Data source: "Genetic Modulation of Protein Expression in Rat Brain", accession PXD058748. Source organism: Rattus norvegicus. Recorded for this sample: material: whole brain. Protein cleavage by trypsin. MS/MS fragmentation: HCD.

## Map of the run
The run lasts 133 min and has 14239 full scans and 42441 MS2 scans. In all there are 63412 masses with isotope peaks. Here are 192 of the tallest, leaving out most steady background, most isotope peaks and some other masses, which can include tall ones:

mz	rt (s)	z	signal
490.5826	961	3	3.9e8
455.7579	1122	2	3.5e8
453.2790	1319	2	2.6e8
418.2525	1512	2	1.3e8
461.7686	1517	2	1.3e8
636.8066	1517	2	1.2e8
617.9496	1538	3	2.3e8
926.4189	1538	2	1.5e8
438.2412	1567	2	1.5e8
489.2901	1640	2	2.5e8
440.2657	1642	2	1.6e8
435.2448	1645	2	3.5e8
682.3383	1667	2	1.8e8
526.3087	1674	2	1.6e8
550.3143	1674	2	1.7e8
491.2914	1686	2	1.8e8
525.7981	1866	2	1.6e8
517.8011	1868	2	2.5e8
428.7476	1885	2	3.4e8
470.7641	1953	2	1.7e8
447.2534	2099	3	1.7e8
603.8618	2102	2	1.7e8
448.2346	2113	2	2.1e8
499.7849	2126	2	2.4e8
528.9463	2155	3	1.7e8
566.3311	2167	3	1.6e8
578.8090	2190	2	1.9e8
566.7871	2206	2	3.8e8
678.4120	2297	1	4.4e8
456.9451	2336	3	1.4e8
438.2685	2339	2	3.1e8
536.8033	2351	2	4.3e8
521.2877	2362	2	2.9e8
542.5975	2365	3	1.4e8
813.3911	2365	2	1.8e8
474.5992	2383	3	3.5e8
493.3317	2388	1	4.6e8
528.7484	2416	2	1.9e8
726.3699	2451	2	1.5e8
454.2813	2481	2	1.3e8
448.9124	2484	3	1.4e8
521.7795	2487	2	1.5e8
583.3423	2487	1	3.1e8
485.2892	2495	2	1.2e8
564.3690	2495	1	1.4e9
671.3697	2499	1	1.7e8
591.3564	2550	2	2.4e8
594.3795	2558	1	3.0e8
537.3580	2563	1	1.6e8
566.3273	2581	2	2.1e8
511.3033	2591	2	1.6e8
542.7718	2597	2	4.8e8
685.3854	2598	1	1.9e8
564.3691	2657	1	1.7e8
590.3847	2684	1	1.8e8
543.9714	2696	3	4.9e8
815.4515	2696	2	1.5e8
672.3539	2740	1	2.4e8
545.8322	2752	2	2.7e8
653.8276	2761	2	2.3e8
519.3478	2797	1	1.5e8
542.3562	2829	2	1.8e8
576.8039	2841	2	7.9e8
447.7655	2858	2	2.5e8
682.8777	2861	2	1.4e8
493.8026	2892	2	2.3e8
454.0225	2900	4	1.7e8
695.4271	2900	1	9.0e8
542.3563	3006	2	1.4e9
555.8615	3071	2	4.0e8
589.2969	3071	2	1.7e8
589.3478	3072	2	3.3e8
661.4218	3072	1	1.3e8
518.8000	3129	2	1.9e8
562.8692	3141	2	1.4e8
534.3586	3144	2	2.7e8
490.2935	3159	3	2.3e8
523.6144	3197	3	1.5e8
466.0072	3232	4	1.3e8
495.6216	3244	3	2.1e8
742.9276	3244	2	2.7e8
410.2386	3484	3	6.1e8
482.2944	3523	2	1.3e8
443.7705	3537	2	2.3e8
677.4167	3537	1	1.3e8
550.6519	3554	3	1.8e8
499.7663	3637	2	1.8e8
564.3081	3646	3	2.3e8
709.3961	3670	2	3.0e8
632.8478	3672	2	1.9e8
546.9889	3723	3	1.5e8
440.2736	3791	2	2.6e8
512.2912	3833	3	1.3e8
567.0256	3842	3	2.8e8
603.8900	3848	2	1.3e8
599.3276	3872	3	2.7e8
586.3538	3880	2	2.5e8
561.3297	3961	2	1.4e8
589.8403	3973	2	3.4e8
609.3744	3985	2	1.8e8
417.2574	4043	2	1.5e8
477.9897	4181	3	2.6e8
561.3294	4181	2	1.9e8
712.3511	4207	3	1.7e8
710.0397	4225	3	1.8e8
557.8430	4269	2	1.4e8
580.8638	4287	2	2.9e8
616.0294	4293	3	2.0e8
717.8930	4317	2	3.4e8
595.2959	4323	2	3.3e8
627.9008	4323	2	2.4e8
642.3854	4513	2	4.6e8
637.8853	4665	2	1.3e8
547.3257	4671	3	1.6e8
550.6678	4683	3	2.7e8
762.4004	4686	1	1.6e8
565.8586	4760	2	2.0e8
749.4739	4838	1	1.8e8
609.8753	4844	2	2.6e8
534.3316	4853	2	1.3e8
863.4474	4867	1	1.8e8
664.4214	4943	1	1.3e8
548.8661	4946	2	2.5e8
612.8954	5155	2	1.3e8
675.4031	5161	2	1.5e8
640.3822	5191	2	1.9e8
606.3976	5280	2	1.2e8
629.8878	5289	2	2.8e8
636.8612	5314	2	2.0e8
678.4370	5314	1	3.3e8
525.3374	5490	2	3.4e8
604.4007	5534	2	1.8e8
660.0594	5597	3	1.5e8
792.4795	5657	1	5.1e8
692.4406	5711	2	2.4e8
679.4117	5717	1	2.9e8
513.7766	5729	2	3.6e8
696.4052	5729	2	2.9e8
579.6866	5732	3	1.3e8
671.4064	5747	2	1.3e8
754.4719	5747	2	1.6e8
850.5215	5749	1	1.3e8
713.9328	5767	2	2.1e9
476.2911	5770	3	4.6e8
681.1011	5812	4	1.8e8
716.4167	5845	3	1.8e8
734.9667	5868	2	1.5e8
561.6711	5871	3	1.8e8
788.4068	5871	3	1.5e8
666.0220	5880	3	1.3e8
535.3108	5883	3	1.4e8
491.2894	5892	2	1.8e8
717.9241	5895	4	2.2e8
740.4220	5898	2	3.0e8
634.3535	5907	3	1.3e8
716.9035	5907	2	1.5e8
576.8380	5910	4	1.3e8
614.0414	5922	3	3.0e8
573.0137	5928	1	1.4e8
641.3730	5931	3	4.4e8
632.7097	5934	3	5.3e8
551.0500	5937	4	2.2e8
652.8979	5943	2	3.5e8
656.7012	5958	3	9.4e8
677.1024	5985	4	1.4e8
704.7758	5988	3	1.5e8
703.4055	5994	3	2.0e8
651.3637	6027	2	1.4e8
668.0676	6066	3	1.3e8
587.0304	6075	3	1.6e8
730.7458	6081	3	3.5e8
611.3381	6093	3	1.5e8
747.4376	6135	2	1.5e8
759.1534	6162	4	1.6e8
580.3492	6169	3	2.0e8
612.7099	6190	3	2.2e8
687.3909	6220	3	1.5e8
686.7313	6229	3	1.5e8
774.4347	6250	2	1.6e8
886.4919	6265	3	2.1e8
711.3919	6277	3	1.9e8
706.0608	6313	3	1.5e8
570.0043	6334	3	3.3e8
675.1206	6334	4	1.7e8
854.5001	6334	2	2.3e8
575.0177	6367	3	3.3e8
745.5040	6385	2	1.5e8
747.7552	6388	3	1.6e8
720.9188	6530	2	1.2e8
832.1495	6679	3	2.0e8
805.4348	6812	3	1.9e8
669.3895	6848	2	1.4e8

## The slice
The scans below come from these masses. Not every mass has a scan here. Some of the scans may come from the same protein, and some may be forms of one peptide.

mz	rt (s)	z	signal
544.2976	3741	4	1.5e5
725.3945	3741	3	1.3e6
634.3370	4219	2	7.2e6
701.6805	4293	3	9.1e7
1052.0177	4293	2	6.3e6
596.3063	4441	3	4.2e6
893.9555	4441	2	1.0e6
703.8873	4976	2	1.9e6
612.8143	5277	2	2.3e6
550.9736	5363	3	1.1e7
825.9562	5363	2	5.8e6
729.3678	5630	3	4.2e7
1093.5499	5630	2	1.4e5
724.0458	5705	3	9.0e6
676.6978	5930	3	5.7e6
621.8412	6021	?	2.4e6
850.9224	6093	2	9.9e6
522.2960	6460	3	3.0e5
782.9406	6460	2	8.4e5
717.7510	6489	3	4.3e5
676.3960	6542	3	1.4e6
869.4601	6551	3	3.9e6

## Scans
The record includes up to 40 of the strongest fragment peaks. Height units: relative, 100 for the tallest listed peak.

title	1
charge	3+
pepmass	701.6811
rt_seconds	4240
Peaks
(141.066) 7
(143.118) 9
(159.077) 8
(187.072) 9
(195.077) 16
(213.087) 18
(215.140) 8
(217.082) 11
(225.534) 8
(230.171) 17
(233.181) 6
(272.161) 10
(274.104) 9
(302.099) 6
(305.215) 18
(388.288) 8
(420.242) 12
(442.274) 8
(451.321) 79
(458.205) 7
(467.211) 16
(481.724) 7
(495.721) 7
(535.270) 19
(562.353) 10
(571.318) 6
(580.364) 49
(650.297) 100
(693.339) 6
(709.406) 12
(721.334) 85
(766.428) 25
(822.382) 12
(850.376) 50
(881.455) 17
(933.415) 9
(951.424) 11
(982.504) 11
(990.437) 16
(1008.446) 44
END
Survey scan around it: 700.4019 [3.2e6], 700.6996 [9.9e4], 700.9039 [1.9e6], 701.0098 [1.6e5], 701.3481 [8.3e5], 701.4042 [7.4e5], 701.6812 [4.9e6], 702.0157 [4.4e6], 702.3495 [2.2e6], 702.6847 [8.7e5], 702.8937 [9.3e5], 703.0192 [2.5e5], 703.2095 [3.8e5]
Proposed sequence: (tmtpro)-DDDAETGLTDGEEK(tmtpro)
Assignment confidence: 99%
From: Synaptotagmin-1 (Syt1, P21707)
Fragment ions: y1+ (451.321), y2+ (580.364), y3+ (709.406), y4+ (766.428), y5+ (881.455), y6+ (982.504), b1+ (420.242), b2+ (535.270), b3+ (650.297), b4+ (721.334), b5+ (850.376), b6+ (951.424), b7+ (1008.446), y2-H2O+ (562.353), b6-H2O+ (933.415), b7-H2O+ (990.437), a4+ (693.339), a5+ (822.382), TG-H2O internal (141.066), TG internal (159.077), DA internal (187.072), LT internal (215.140), TD internal (217.082), TGL internal (272.161), TDG internal (274.104), DDA internal (302.099), tag ion (305.215)

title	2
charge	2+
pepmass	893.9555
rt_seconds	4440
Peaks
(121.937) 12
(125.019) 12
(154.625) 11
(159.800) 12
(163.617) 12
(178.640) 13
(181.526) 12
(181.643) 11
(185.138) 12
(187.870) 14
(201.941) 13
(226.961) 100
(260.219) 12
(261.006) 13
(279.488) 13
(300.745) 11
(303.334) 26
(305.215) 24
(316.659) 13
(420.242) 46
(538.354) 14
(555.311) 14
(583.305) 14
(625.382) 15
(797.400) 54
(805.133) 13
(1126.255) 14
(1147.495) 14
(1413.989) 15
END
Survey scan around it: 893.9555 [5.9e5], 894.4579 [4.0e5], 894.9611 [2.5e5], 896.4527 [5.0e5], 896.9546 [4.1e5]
Proposed sequence: (tmtpro)-DYVDYSDSSK(tmtpro)
Assignment confidence: 99%
From: H/ACA ribonucleoprotein complex subunit DKC1 (Dkc1, P40615)
Fragment ions: y2+ (538.354), y3+ (625.382), b1+ (420.242), b2+ (583.305), b4+ (797.400), a2+ (555.311), tag ion (305.215)

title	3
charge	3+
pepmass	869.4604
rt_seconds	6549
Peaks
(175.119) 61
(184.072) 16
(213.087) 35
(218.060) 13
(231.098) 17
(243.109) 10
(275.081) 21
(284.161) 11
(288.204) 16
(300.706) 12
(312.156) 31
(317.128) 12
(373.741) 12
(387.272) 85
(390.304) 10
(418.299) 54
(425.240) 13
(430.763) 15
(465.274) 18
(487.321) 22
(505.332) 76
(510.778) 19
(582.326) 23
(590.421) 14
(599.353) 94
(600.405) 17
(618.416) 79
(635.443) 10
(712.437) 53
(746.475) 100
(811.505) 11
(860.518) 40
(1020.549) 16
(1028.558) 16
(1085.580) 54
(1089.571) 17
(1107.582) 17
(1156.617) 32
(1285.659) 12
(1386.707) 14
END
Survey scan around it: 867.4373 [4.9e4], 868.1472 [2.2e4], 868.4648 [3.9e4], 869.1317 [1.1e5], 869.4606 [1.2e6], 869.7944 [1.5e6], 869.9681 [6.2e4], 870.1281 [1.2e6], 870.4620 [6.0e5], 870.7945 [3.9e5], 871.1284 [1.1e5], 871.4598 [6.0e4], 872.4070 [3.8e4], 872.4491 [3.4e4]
Proposed sequence: (tmtpro)-LSLQNC(cam)SLTEAGC(cam)GVLPDVLR
Assignment confidence: 99%
From: Ribonuclease inhibitor (Rnh1, P29315)
Fragment ions: y1+ (175.119), y2+ (288.204), y3+ (387.272), y5+ (599.353), y6+ (712.437), y7+ (811.505), y9+ (1028.558), y10+ (1085.580), y11+ (1156.617), y12+ (1285.659), y13+ (1386.707), b1+ (418.299), b2+ (505.332), b3+ (618.416), b4+ (746.475), b5+ (860.518), b6+ (1020.549), b7+ (1107.582), y5-NH3+ (582.326), b2-H2O+ (487.321), b3-H2O+ (600.405), b7-H2O+ (1089.571), a1+ (390.304), a3+ (590.421), PD internal (213.087), GC(cam) internal (218.060), TE internal (231.098), QN internal (243.109), NC(cam) internal (275.081), PDV internal (312.156), C(cam)GV internal (317.128), VLPD internal (425.240)

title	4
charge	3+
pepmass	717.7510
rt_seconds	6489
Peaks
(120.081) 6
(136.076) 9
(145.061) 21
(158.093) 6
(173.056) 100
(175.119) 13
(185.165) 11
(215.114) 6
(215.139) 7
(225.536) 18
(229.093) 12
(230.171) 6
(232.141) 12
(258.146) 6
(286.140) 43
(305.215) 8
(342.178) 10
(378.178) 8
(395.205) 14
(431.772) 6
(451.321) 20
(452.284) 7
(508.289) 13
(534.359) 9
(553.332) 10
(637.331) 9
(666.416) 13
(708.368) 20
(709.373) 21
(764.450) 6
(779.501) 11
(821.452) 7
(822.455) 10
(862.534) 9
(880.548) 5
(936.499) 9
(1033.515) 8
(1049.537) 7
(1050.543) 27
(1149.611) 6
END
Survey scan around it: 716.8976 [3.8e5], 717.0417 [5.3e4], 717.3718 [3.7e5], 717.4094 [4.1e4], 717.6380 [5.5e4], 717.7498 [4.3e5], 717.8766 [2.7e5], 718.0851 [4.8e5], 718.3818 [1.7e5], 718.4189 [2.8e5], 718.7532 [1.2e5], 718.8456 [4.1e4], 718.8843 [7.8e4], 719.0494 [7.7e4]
Proposed sequence: (tmtpro)-FTLLTVSSGITEM(ox)K(tmtpro)
Assignment confidence: 65%
From: Brefeldin A-inhibited guanine nucleotide-exchange protein 1 (Arfgef1, D4A631), if the peptide is right
Fragment ions: y1+ (451.321), b1+ (452.284), b2+ (553.332), b3+ (666.416), b4+ (779.501), b5+ (880.548), y2-CH4SO+ (534.359), y4-CH4SO+ (764.450), b5-H2O+ (862.534), F immonium (120.081), tag ion (305.215)

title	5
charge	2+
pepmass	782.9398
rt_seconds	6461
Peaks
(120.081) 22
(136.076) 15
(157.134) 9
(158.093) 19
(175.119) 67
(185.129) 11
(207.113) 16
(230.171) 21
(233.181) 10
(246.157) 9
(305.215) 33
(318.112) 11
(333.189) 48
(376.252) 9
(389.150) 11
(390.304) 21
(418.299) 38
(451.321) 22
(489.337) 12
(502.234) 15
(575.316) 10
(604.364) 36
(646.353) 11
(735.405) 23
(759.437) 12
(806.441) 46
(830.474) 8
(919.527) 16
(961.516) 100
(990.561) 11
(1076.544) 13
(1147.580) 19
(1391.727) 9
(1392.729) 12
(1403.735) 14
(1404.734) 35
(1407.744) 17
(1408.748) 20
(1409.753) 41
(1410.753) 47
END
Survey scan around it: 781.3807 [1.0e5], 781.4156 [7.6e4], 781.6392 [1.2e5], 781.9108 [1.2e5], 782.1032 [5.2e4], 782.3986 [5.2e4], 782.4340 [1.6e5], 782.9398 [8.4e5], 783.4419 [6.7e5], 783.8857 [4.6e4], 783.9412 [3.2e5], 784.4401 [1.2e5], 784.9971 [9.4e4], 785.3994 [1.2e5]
Proposed sequence: (tmtpro)-LADMALALESAR
Assignment confidence: 99%
From: Short-chain specific acyl-CoA dehydrogenase, mitochondrial (Acads, P15651)
Fragment ions: y1+ (175.119), y2+ (246.157), y3+ (333.189), y5+ (575.316), y6+ (646.353), y7+ (759.437), y8+ (830.474), y9+ (961.516), y10+ (1076.544), y11+ (1147.580), b1+ (418.299), b2+ (489.337), b3+ (604.364), b4+ (735.405), b5+ (806.441), b6+ (919.527), b7+ (990.561), y1-NH3+ (158.093), a1+ (390.304), AL-CO internal (157.134), AL internal (185.129), ADM internal (318.112), ADMA internal (389.150), tag ion (305.215)

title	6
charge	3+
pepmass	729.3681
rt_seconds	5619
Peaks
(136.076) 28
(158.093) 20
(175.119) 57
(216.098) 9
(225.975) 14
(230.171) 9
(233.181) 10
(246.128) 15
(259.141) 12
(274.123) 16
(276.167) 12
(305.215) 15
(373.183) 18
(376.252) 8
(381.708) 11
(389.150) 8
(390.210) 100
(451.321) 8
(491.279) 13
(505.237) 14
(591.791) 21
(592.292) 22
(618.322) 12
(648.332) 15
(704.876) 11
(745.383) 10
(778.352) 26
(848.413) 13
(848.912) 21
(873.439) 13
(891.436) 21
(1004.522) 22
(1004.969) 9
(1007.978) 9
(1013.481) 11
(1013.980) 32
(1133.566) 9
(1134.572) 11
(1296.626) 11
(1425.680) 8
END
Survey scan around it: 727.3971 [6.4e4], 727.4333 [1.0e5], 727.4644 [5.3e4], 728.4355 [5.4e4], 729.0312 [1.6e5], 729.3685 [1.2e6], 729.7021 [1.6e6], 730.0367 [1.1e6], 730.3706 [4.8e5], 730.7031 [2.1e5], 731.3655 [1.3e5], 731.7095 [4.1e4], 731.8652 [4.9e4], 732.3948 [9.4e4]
Proposed sequence: (tmtpro)-ADRDQYELLC(cam)LDNTR
Assignment confidence: 99%
From: Serotransferrin (Tf, P12346)
Fragment ions: y1+ (175.119), y2+ (276.167), y3+ (390.210), y4+ (505.237), y5+ (618.322), y6+ (778.352), y7+ (891.436), y8+ (1004.522), y9+ (1133.566), y10+ (1296.626), y13++ (848.413), b1+ (376.252), b2+ (491.279), b4++ (381.708), b7++ (591.791), b8++ (648.332), b9++ (704.876), y1-NH3+ (158.093), y2-NH3+ (259.141), y3-NH3+ (373.183), b4-NH3+ (745.383), b5-NH3+ (873.439), NT internal (216.098), LC(cam)-CO internal (246.128), LC(cam) internal (274.123), C(cam)LD internal (389.150), Y immonium (136.076), tag ion (305.215), b7++ M+1 (592.292), y13++ M+1 (848.912), y9+ M+1 (1134.572)

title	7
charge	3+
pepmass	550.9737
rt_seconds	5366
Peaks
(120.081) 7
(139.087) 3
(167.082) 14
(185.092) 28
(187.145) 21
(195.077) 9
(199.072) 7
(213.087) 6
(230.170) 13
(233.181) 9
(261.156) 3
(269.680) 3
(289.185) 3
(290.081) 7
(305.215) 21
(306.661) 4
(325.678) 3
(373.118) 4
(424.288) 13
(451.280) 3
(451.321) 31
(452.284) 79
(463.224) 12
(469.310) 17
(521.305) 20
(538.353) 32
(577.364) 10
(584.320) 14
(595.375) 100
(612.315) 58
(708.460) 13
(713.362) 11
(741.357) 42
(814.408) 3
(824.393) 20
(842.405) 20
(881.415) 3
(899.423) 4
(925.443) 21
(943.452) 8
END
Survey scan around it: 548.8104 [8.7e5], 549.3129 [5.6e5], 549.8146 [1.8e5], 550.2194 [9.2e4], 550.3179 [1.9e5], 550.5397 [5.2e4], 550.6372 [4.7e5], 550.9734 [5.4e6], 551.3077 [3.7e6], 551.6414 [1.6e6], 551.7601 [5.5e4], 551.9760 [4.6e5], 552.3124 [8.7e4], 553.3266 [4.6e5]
Proposed sequence: (tmtpro)-FC(cam)ETTIGSK(tmtpro)
Assignment confidence: 99%
From: Glycerol-3-phosphate dehydrogenase [NAD(+)] (Gpd1l, D3ZAP9)
Fragment ions: y1+ (451.321), y2+ (538.353), y2++ (269.680), y3+ (595.375), y4+ (708.460), b1+ (452.284), b2+ (612.315), b3+ (741.357), b4+ (842.405), b5+ (943.452), y3-H2O+ (577.364), y3-H2O++ (289.185), b4-H2O+ (824.393), b5-H2O+ (925.443), a1+ (424.288), a2+ (584.320), a3+ (713.362), a4+ (814.408), C(cam)E internal (290.081), F immonium (120.081), tag ion (305.215)

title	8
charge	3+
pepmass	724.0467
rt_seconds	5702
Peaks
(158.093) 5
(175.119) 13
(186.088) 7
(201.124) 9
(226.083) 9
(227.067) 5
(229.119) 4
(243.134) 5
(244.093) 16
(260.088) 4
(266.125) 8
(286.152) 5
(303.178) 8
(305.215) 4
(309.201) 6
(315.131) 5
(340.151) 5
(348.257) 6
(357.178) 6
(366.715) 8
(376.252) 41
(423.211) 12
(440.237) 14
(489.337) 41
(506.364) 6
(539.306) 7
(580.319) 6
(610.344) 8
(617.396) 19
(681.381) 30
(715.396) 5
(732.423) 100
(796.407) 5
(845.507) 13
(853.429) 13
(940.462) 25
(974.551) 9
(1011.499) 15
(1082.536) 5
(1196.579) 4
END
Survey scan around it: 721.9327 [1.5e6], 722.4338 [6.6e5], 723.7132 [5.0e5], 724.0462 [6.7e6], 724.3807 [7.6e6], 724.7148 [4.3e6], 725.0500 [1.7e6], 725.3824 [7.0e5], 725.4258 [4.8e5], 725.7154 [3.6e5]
Proposed sequence: (tmtpro)-ALQDLENAASGDAAVHQR
Assignment confidence: 99%
From: Regulation of nuclear pre-mRNA domain-containing protein 1A (RGD1307374_predicted, A6J2K6)
Fragment ions: y1+ (175.119), y2+ (303.178), y3+ (440.237), y4+ (539.306), y5+ (610.344), y6+ (681.381), y7+ (796.407), y8+ (853.429), y9+ (940.462), y10+ (1011.499), y11+ (1082.536), y12+ (1196.579), b1+ (376.252), b2+ (489.337), b3+ (617.396), b4+ (732.423), b5+ (845.507), b6+ (974.551), y1-NH3+ (158.093), y2-NH3+ (286.152), y3-NH3+ (423.211), b4-NH3+ (715.396), a1+ (348.257), NA internal (186.088), DL-CO internal (201.124), DL internal (229.119), LE internal (243.134), QD internal (244.093), SGD internal (260.088), HQ internal (266.125), ENA internal (315.131), LQD internal (357.178), tag ion (305.215)

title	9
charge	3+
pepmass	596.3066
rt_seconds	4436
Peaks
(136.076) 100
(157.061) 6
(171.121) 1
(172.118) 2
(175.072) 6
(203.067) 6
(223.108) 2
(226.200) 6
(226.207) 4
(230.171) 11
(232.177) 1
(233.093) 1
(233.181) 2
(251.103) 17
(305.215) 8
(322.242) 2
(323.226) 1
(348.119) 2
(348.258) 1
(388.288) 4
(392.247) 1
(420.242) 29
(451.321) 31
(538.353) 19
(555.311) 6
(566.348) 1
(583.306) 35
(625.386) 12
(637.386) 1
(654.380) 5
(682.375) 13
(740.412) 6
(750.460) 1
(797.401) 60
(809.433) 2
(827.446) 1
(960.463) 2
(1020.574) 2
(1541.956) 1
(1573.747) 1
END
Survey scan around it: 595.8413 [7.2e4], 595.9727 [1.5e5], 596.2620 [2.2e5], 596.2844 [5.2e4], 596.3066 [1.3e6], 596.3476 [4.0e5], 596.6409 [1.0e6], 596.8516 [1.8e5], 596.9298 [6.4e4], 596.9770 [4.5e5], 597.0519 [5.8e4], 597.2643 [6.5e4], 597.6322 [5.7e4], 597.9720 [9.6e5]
Same neutral mass as scan 2, in a different charge state and at about the same time. The peaks in common include that scan's b1+, b2+, b4+, y2+ and y3+.
Proposed sequence: (tmtpro)-DYVDYSDSSK(tmtpro)
Assignment confidence: 99%
From: H/ACA ribonucleoprotein complex subunit DKC1 (Dkc1, P40615)
Fragment ions: y1+ (451.321), y2+ (538.353), y3+ (625.386), y4+ (740.412), y5+ (827.446), b1+ (420.242), b2+ (583.306), b3+ (682.375), b4+ (797.401), b5+ (960.463), y5-H2O+ (809.433), a1+ (392.247), a2+ (555.311), a3+ (654.380), SS-H2O internal (157.061), SS internal (175.072), SD internal (203.067), YS-CO internal (223.108), YS-H2O internal (233.093), YS internal (251.103), Y immonium (136.076), tag ion (305.215)

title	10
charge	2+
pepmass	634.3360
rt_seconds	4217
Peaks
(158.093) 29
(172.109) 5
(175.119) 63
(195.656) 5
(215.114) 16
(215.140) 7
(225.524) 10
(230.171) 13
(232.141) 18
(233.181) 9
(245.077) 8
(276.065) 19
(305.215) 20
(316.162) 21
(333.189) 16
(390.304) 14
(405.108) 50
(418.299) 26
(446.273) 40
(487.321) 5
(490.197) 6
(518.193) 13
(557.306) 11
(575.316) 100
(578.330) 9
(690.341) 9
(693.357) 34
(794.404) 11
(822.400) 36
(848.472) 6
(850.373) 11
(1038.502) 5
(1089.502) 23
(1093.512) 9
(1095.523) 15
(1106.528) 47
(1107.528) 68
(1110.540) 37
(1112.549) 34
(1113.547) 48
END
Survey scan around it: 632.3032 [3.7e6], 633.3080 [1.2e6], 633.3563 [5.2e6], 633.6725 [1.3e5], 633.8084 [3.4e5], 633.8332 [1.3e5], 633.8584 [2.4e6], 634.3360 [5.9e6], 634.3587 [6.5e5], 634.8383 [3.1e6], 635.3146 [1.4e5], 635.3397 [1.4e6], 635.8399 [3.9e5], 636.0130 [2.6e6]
Proposed sequence: (tmtpro)-IC(cam)DEITGR
Assignment confidence: 99%
From: Glycerol-3-phosphate dehydrogenase [NAD(+)] (Gpd1l, D3ZAP9)
Fragment ions: y1+ (175.119), y2+ (232.141), y3+ (333.189), y4+ (446.273), y5+ (575.316), y6+ (690.341), y7+ (850.373), b1+ (418.299), b2+ (578.330), b3+ (693.357), b4+ (822.400), y1-NH3+ (158.093), y2-NH3+ (215.114), y3-NH3+ (316.162), y5-H2O+ (557.306), a1+ (390.304), a4+ (794.404), IT internal (215.140), DE internal (245.077), C(cam)D internal (276.065), C(cam)DE internal (405.108), C(cam)DEI internal (518.193), tag ion (305.215)

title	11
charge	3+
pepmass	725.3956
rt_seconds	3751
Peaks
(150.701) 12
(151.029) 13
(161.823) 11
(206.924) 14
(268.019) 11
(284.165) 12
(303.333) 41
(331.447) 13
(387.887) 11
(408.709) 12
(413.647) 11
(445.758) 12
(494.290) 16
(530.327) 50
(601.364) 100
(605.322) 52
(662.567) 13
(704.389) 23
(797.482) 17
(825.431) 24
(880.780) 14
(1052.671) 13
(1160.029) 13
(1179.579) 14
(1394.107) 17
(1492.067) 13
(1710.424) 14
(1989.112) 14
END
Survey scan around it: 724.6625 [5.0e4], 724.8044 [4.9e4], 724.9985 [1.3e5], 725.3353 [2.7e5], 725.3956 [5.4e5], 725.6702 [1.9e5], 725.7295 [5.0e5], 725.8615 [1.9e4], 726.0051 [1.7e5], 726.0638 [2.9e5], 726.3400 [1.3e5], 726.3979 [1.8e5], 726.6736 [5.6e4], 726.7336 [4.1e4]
Proposed sequence: (tmtpro)-GPAAPVPTPEQHQAVNTR
Assignment confidence: 90%
From: Treacher Collins Franceschetti syndrome 1, homolog (Predicted), isoform CRA_a (Tcof1_predicted, A6IXE0)
Fragment ions: y7+ (825.431), y10+ (1179.579), b3+ (530.327), b4+ (601.364), b6+ (797.482)

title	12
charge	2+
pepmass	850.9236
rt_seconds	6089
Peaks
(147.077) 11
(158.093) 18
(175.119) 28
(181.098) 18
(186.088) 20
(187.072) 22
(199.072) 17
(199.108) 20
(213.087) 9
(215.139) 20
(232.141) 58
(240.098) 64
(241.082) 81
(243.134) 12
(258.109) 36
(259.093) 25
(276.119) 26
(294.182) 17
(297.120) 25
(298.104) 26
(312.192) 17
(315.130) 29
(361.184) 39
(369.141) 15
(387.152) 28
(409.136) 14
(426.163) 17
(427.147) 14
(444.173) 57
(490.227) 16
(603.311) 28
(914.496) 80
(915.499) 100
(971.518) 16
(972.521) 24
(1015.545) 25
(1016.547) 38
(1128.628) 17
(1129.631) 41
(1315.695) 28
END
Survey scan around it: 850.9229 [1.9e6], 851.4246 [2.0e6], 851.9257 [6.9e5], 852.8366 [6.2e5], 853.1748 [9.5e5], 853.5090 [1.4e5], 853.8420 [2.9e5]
Proposed sequence: (ac)-SEQGELTPTILEEGR
Assignment confidence: 99%
From: cAMP regulated phosphoprotein 21 (Arpp21, A0A0G2JVX9)
Fragment ions: y1+ (175.119), y2+ (232.141), y3+ (361.184), y4+ (490.227), y5+ (603.311), y8+ (914.496), y9+ (1015.545), y10+ (1128.628), b2+ (259.093), b3+ (387.152), b4+ (444.173), y1-NH3+ (158.093), b2-H2O+ (241.082), b3-H2O+ (369.141), b4-H2O+ (426.163), b4-NH3+ (427.147), TP-H2O internal (181.098), QG internal (186.088), GE internal (187.072), TP internal (199.108), LT internal (215.139), EQ-H2O internal (240.098), EL internal (243.134), EQ internal (258.109), LTP-H2O internal (294.182), EQG-H2O internal (297.120), LTP internal (312.192), EQG internal (315.130)

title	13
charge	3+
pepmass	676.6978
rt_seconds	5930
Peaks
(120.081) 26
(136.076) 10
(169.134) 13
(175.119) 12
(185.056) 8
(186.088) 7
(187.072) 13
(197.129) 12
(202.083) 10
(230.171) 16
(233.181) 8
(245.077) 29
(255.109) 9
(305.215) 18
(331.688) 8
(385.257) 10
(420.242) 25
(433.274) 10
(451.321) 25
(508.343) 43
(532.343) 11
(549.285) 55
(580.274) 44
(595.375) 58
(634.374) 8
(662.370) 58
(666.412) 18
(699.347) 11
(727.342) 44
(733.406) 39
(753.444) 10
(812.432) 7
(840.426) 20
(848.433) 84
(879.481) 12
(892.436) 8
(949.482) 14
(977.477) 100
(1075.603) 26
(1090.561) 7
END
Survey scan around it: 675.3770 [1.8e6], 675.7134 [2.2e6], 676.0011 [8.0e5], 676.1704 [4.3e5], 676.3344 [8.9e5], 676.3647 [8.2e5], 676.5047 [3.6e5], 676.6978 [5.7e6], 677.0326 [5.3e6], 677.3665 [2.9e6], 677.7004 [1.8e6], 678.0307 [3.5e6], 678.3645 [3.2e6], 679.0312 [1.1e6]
Proposed sequence: (tmtpro)-DELADEIANSASGK(tmtpro)
Assignment confidence: 99%
From: Myosin-10 (Myh10, Q9JLT0)
Fragment ions: y1+ (451.321), y2+ (508.343), y3+ (595.375), y4+ (666.412), y5+ (753.444), b1+ (420.242), b2+ (549.285), b3+ (662.370), b4+ (733.406), b5+ (848.433), b6+ (977.477), b7+ (1090.561), a3+ (634.374), a6+ (949.482), AN internal (186.088), AD internal (187.072), NS internal (202.083), DE internal (245.077), tag ion (305.215)

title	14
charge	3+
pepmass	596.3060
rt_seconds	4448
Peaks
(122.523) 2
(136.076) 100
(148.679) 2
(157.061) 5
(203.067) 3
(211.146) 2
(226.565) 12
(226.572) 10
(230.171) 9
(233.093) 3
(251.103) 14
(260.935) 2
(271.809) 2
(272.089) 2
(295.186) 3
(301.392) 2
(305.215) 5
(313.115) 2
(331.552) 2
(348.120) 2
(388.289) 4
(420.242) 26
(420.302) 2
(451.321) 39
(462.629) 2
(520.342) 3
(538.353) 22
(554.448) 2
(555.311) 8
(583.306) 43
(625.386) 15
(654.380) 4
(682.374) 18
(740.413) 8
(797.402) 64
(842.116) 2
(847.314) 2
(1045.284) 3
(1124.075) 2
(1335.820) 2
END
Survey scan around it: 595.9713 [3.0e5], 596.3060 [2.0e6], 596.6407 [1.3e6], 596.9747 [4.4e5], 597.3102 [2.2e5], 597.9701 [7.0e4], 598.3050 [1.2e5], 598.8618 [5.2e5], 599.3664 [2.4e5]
The same neutral mass as scan 2, in a different charge state and at about the same time. Recurring here: scan 2's b1+, b2+, b4+, y2+ and y3+.
Proposed sequence: (tmtpro)-DYVDYSDSSK(tmtpro)
Assignment confidence: 99%
From: H/ACA ribonucleoprotein complex subunit DKC1 (Dkc1, P40615)
Fragment ions: y1+ (451.321), y2+ (538.353), y3+ (625.386), y4+ (740.413), b1+ (420.242), b2+ (583.306), b3+ (682.374), b4+ (797.402), y2-H2O+ (520.342), a2+ (555.311), a3+ (654.380), SD internal (203.067), YS-H2O internal (233.093), YS internal (251.103), Y immonium (136.076), tag ion (305.215)

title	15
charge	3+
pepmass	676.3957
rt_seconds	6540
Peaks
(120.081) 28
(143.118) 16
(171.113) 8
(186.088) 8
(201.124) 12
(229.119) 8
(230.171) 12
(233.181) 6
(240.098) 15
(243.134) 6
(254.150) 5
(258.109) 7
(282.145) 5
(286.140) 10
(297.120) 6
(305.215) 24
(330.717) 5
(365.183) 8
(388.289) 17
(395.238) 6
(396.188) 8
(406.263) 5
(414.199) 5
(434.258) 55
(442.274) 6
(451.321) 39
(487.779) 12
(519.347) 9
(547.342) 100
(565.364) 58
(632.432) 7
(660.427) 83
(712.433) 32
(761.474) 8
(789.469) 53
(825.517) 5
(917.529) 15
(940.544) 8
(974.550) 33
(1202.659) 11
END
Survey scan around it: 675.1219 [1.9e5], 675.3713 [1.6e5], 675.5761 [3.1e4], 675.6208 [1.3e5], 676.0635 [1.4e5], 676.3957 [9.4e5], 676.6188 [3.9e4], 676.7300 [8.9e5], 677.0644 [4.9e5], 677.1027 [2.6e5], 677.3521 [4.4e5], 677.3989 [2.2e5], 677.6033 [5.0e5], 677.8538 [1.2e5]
Proposed sequence: (tmtpro)-EIIEQGIDLFNK(tmtpro)
Assignment confidence: 99%
From: Brefeldin A-inhibited guanine nucleotide-exchange protein 1 (Arfgef1, D4A631)
Fragment ions: y1+ (451.321), y2+ (565.364), y3+ (712.433), y4+ (825.517), y5+ (940.544), b1+ (434.258), b2+ (547.342), b3+ (660.427), b4+ (789.469), b5+ (917.529), b6+ (974.550), b8+ (1202.659), a1+ (406.263), a2+ (519.347), a3+ (632.432), a4+ (761.474), GI-CO internal (143.118), GI internal (171.113), QG internal (186.088), ID-CO internal (201.124), ID internal (229.119), EQ-H2O internal (240.098), IE internal (243.134), EQ internal (258.109), GID internal (286.140), QGID internal (414.199), F immonium (120.081), tag ion (305.215)

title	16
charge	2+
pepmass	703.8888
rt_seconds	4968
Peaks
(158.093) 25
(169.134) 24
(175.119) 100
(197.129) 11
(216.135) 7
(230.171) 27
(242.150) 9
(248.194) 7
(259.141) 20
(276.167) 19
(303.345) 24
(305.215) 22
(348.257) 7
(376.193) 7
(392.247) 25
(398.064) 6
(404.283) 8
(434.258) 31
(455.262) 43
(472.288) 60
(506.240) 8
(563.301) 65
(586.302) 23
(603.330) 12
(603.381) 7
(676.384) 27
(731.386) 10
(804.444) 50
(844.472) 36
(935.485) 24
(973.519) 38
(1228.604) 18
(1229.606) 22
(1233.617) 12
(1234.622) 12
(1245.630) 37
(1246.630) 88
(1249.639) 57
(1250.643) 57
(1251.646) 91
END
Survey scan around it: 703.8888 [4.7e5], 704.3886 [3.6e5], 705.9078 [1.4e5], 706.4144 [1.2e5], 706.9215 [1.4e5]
Proposed sequence: (tmtpro)-EELQMPVTR
Assignment confidence: 99%
From: Katanin p60 ATPase-containing subunit A-like 1 (Katnal1, Q5XIK7)
Fragment ions: y1+ (175.119), y2+ (276.167), y4+ (472.288), y5+ (603.330), y6+ (731.386), y7+ (844.472), y8+ (973.519), b1+ (434.258), b2+ (563.301), b3+ (676.384), b4+ (804.444), b5+ (935.485), y1-NH3+ (158.093), y2-NH3+ (259.141), y4-NH3+ (455.262), y5-NH3+ (586.302), PV-CO internal (169.134), PV internal (197.129), LQ internal (242.150), tag ion (305.215)

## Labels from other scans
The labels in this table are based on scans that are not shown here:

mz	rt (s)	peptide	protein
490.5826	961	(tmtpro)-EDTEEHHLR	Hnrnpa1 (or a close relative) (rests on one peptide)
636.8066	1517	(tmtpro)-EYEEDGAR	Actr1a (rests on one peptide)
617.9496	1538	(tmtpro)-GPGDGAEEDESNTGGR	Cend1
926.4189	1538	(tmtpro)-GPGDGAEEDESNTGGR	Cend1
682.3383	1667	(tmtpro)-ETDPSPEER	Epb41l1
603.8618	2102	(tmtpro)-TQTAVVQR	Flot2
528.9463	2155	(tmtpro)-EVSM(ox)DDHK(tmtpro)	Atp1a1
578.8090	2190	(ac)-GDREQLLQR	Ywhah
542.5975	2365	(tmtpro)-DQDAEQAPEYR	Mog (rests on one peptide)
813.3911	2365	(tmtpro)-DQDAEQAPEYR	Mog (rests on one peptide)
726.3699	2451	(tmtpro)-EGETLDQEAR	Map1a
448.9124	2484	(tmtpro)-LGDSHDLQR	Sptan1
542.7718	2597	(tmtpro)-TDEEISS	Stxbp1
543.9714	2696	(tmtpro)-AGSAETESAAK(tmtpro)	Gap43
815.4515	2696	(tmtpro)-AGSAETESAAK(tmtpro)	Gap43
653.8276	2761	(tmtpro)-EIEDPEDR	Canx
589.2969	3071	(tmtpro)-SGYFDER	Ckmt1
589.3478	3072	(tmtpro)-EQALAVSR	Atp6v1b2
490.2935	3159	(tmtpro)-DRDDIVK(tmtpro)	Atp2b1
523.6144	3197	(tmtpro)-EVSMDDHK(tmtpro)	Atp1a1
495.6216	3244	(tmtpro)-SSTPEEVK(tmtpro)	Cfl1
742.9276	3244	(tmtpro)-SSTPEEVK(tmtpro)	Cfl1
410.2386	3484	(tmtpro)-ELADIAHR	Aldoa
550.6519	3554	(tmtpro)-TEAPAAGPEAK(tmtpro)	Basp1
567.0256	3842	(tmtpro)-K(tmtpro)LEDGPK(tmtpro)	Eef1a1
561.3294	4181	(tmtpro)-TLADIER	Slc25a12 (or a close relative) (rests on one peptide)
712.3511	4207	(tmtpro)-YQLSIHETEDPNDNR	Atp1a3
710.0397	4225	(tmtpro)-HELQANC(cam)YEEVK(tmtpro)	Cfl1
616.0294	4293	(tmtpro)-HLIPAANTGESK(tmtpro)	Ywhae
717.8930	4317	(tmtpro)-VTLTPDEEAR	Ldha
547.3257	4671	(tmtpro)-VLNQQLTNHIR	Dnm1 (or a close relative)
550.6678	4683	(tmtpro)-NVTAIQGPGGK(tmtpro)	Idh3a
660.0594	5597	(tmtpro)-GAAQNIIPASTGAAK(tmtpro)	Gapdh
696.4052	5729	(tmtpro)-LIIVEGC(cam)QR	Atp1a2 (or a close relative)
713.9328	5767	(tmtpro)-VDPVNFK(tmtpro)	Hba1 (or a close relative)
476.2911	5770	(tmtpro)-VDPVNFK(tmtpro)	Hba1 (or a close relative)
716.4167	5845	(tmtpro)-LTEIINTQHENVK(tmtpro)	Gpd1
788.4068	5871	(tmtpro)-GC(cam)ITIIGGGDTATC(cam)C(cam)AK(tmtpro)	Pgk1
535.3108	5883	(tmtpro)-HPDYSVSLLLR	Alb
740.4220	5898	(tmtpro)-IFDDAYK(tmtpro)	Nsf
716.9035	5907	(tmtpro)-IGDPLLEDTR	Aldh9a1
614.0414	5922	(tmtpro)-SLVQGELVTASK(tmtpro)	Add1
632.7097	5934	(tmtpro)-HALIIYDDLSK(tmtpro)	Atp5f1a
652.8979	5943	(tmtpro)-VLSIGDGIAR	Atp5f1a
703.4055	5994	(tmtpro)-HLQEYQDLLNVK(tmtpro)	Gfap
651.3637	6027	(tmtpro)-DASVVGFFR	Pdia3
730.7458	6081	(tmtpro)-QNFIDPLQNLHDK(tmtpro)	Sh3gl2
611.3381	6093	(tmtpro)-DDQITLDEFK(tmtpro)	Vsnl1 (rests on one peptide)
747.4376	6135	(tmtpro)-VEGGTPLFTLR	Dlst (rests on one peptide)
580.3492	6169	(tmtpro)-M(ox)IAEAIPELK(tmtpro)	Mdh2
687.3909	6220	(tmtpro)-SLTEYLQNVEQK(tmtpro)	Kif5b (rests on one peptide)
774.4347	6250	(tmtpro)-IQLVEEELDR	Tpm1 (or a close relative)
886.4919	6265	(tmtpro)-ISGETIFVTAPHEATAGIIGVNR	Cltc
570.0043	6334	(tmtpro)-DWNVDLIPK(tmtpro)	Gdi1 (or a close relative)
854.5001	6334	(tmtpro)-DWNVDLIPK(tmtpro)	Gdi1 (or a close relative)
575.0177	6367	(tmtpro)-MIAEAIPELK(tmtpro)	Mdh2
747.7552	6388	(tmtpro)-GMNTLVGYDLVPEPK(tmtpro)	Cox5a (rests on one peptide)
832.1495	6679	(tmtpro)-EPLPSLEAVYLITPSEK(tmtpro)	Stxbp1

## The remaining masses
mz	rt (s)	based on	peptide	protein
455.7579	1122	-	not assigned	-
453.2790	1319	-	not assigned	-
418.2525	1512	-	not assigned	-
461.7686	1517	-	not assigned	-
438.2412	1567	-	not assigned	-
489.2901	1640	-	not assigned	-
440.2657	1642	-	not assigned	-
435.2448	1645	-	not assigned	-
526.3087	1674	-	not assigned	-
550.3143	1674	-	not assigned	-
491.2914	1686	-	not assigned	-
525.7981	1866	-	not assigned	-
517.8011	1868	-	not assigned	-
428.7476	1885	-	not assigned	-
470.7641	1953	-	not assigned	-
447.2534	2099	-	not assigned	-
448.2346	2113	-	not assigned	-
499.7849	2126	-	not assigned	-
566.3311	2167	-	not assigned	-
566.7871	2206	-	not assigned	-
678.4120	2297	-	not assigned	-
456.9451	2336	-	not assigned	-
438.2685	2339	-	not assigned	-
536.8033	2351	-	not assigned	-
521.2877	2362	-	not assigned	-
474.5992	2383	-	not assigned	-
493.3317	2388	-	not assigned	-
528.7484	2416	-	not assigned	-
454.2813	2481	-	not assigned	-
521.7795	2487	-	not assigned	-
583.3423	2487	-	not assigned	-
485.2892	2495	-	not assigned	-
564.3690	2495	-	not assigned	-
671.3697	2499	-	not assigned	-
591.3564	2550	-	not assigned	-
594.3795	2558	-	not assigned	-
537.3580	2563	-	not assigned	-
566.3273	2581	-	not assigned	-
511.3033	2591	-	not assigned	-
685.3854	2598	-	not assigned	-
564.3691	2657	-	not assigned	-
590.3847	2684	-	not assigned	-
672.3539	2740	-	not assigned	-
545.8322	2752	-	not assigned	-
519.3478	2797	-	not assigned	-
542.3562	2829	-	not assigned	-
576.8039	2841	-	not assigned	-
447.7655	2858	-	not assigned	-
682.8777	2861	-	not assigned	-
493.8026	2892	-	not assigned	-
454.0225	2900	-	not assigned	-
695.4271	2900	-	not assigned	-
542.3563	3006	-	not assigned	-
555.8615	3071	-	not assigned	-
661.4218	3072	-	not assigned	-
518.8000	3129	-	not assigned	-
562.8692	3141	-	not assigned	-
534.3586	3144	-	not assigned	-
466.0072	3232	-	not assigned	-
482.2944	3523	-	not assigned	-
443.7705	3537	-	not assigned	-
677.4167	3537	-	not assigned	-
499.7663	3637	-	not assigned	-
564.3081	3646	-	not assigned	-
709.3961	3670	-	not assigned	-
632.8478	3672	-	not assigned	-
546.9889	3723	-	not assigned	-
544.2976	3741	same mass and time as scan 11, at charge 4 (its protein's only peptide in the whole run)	(tmtpro)-GPAAPVPTPEQHQAVNTR	Treacher Collins Franceschetti syndrome 1, homolog (Predicted), isoform CRA_a (A6IXE0) (rests on one peptide)
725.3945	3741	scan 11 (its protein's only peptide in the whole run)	(tmtpro)-GPAAPVPTPEQHQAVNTR	Treacher Collins Franceschetti syndrome 1, homolog (Predicted), isoform CRA_a (A6IXE0) (rests on one peptide)
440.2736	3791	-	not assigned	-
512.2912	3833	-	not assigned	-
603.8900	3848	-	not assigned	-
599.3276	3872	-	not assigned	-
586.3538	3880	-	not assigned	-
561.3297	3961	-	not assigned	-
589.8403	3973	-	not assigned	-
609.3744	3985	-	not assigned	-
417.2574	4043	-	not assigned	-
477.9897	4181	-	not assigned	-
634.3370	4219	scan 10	(tmtpro)-IC(cam)DEITGR	Gpd1l
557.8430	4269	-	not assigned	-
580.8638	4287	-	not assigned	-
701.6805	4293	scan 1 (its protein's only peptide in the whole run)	(tmtpro)-DDDAETGLTDGEEK(tmtpro)	Syt1 (rests on one peptide)
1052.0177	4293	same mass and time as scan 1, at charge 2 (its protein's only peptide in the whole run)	(tmtpro)-DDDAETGLTDGEEK(tmtpro)	Syt1 (rests on one peptide)
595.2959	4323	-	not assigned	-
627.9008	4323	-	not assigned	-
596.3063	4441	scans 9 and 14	(tmtpro)-DYVDYSDSSK(tmtpro)	Dkc1
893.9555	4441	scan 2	(tmtpro)-DYVDYSDSSK(tmtpro)	Dkc1
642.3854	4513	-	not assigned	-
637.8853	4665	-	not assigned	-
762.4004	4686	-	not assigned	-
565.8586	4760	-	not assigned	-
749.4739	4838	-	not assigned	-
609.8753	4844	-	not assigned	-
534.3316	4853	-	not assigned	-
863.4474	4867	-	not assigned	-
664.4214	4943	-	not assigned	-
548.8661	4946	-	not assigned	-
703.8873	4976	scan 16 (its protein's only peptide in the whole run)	(tmtpro)-EELQMPVTR	Katnal1 (rests on one peptide)
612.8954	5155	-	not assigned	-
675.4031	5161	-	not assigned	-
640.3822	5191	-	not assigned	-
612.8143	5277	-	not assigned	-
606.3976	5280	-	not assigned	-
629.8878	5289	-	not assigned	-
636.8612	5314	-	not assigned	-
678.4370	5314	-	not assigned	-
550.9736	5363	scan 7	(tmtpro)-FC(cam)ETTIGSK(tmtpro)	Gpd1l
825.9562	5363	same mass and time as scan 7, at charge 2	(tmtpro)-FC(cam)ETTIGSK(tmtpro)	Gpd1l
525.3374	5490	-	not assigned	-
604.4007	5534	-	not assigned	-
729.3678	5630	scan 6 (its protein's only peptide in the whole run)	(tmtpro)-ADRDQYELLC(cam)LDNTR	Tf (rests on one peptide)
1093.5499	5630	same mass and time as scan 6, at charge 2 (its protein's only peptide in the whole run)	(tmtpro)-ADRDQYELLC(cam)LDNTR	Tf (rests on one peptide)
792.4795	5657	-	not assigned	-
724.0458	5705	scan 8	(tmtpro)-ALQDLENAASGDAAVHQR	Regulation of nuclear pre-mRNA domain-containing protein 1A (A6J2K6)
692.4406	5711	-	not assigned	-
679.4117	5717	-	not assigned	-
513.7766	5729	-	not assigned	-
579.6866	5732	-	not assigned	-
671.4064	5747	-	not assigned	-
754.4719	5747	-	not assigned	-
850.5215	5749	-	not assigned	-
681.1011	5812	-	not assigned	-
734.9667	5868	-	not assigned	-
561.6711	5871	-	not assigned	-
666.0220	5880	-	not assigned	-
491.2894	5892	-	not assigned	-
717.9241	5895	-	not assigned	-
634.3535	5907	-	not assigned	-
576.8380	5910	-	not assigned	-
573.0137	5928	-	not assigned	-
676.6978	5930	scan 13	(tmtpro)-DELADEIANSASGK(tmtpro)	Myh10
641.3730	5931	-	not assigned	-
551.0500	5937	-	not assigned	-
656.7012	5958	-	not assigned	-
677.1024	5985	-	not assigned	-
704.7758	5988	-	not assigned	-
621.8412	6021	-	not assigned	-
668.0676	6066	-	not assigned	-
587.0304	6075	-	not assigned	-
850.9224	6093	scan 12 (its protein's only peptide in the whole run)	(ac)-SEQGELTPTILEEGR	Arpp21 (rests on one peptide)
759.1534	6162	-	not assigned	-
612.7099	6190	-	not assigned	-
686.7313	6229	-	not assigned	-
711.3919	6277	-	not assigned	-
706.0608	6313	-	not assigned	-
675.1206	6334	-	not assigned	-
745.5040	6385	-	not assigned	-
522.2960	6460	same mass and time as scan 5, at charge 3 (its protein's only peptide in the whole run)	(tmtpro)-LADMALALESAR	Acads (rests on one peptide)
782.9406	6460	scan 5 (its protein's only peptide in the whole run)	(tmtpro)-LADMALALESAR	Acads (rests on one peptide)
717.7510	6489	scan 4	(tmtpro)-FTLLTVSSGITEM(ox)K(tmtpro) (uncertain)	Arfgef1, if the peptide is right
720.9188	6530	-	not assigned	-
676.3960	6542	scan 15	(tmtpro)-EIIEQGIDLFNK(tmtpro)	Arfgef1
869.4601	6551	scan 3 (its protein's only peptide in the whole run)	(tmtpro)-LSLQNC(cam)SLTEAGC(cam)GVLPDVLR	Rnh1 (rests on one peptide)
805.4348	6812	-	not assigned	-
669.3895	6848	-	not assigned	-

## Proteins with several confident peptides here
- Scans 7 and 10: 2 peptides of Glycerol-3-phosphate dehydrogenase [NAD(+)] (Gpd1l, D3ZAP9). These scans cover residues 103-110 and 163-171 of its 351 residues.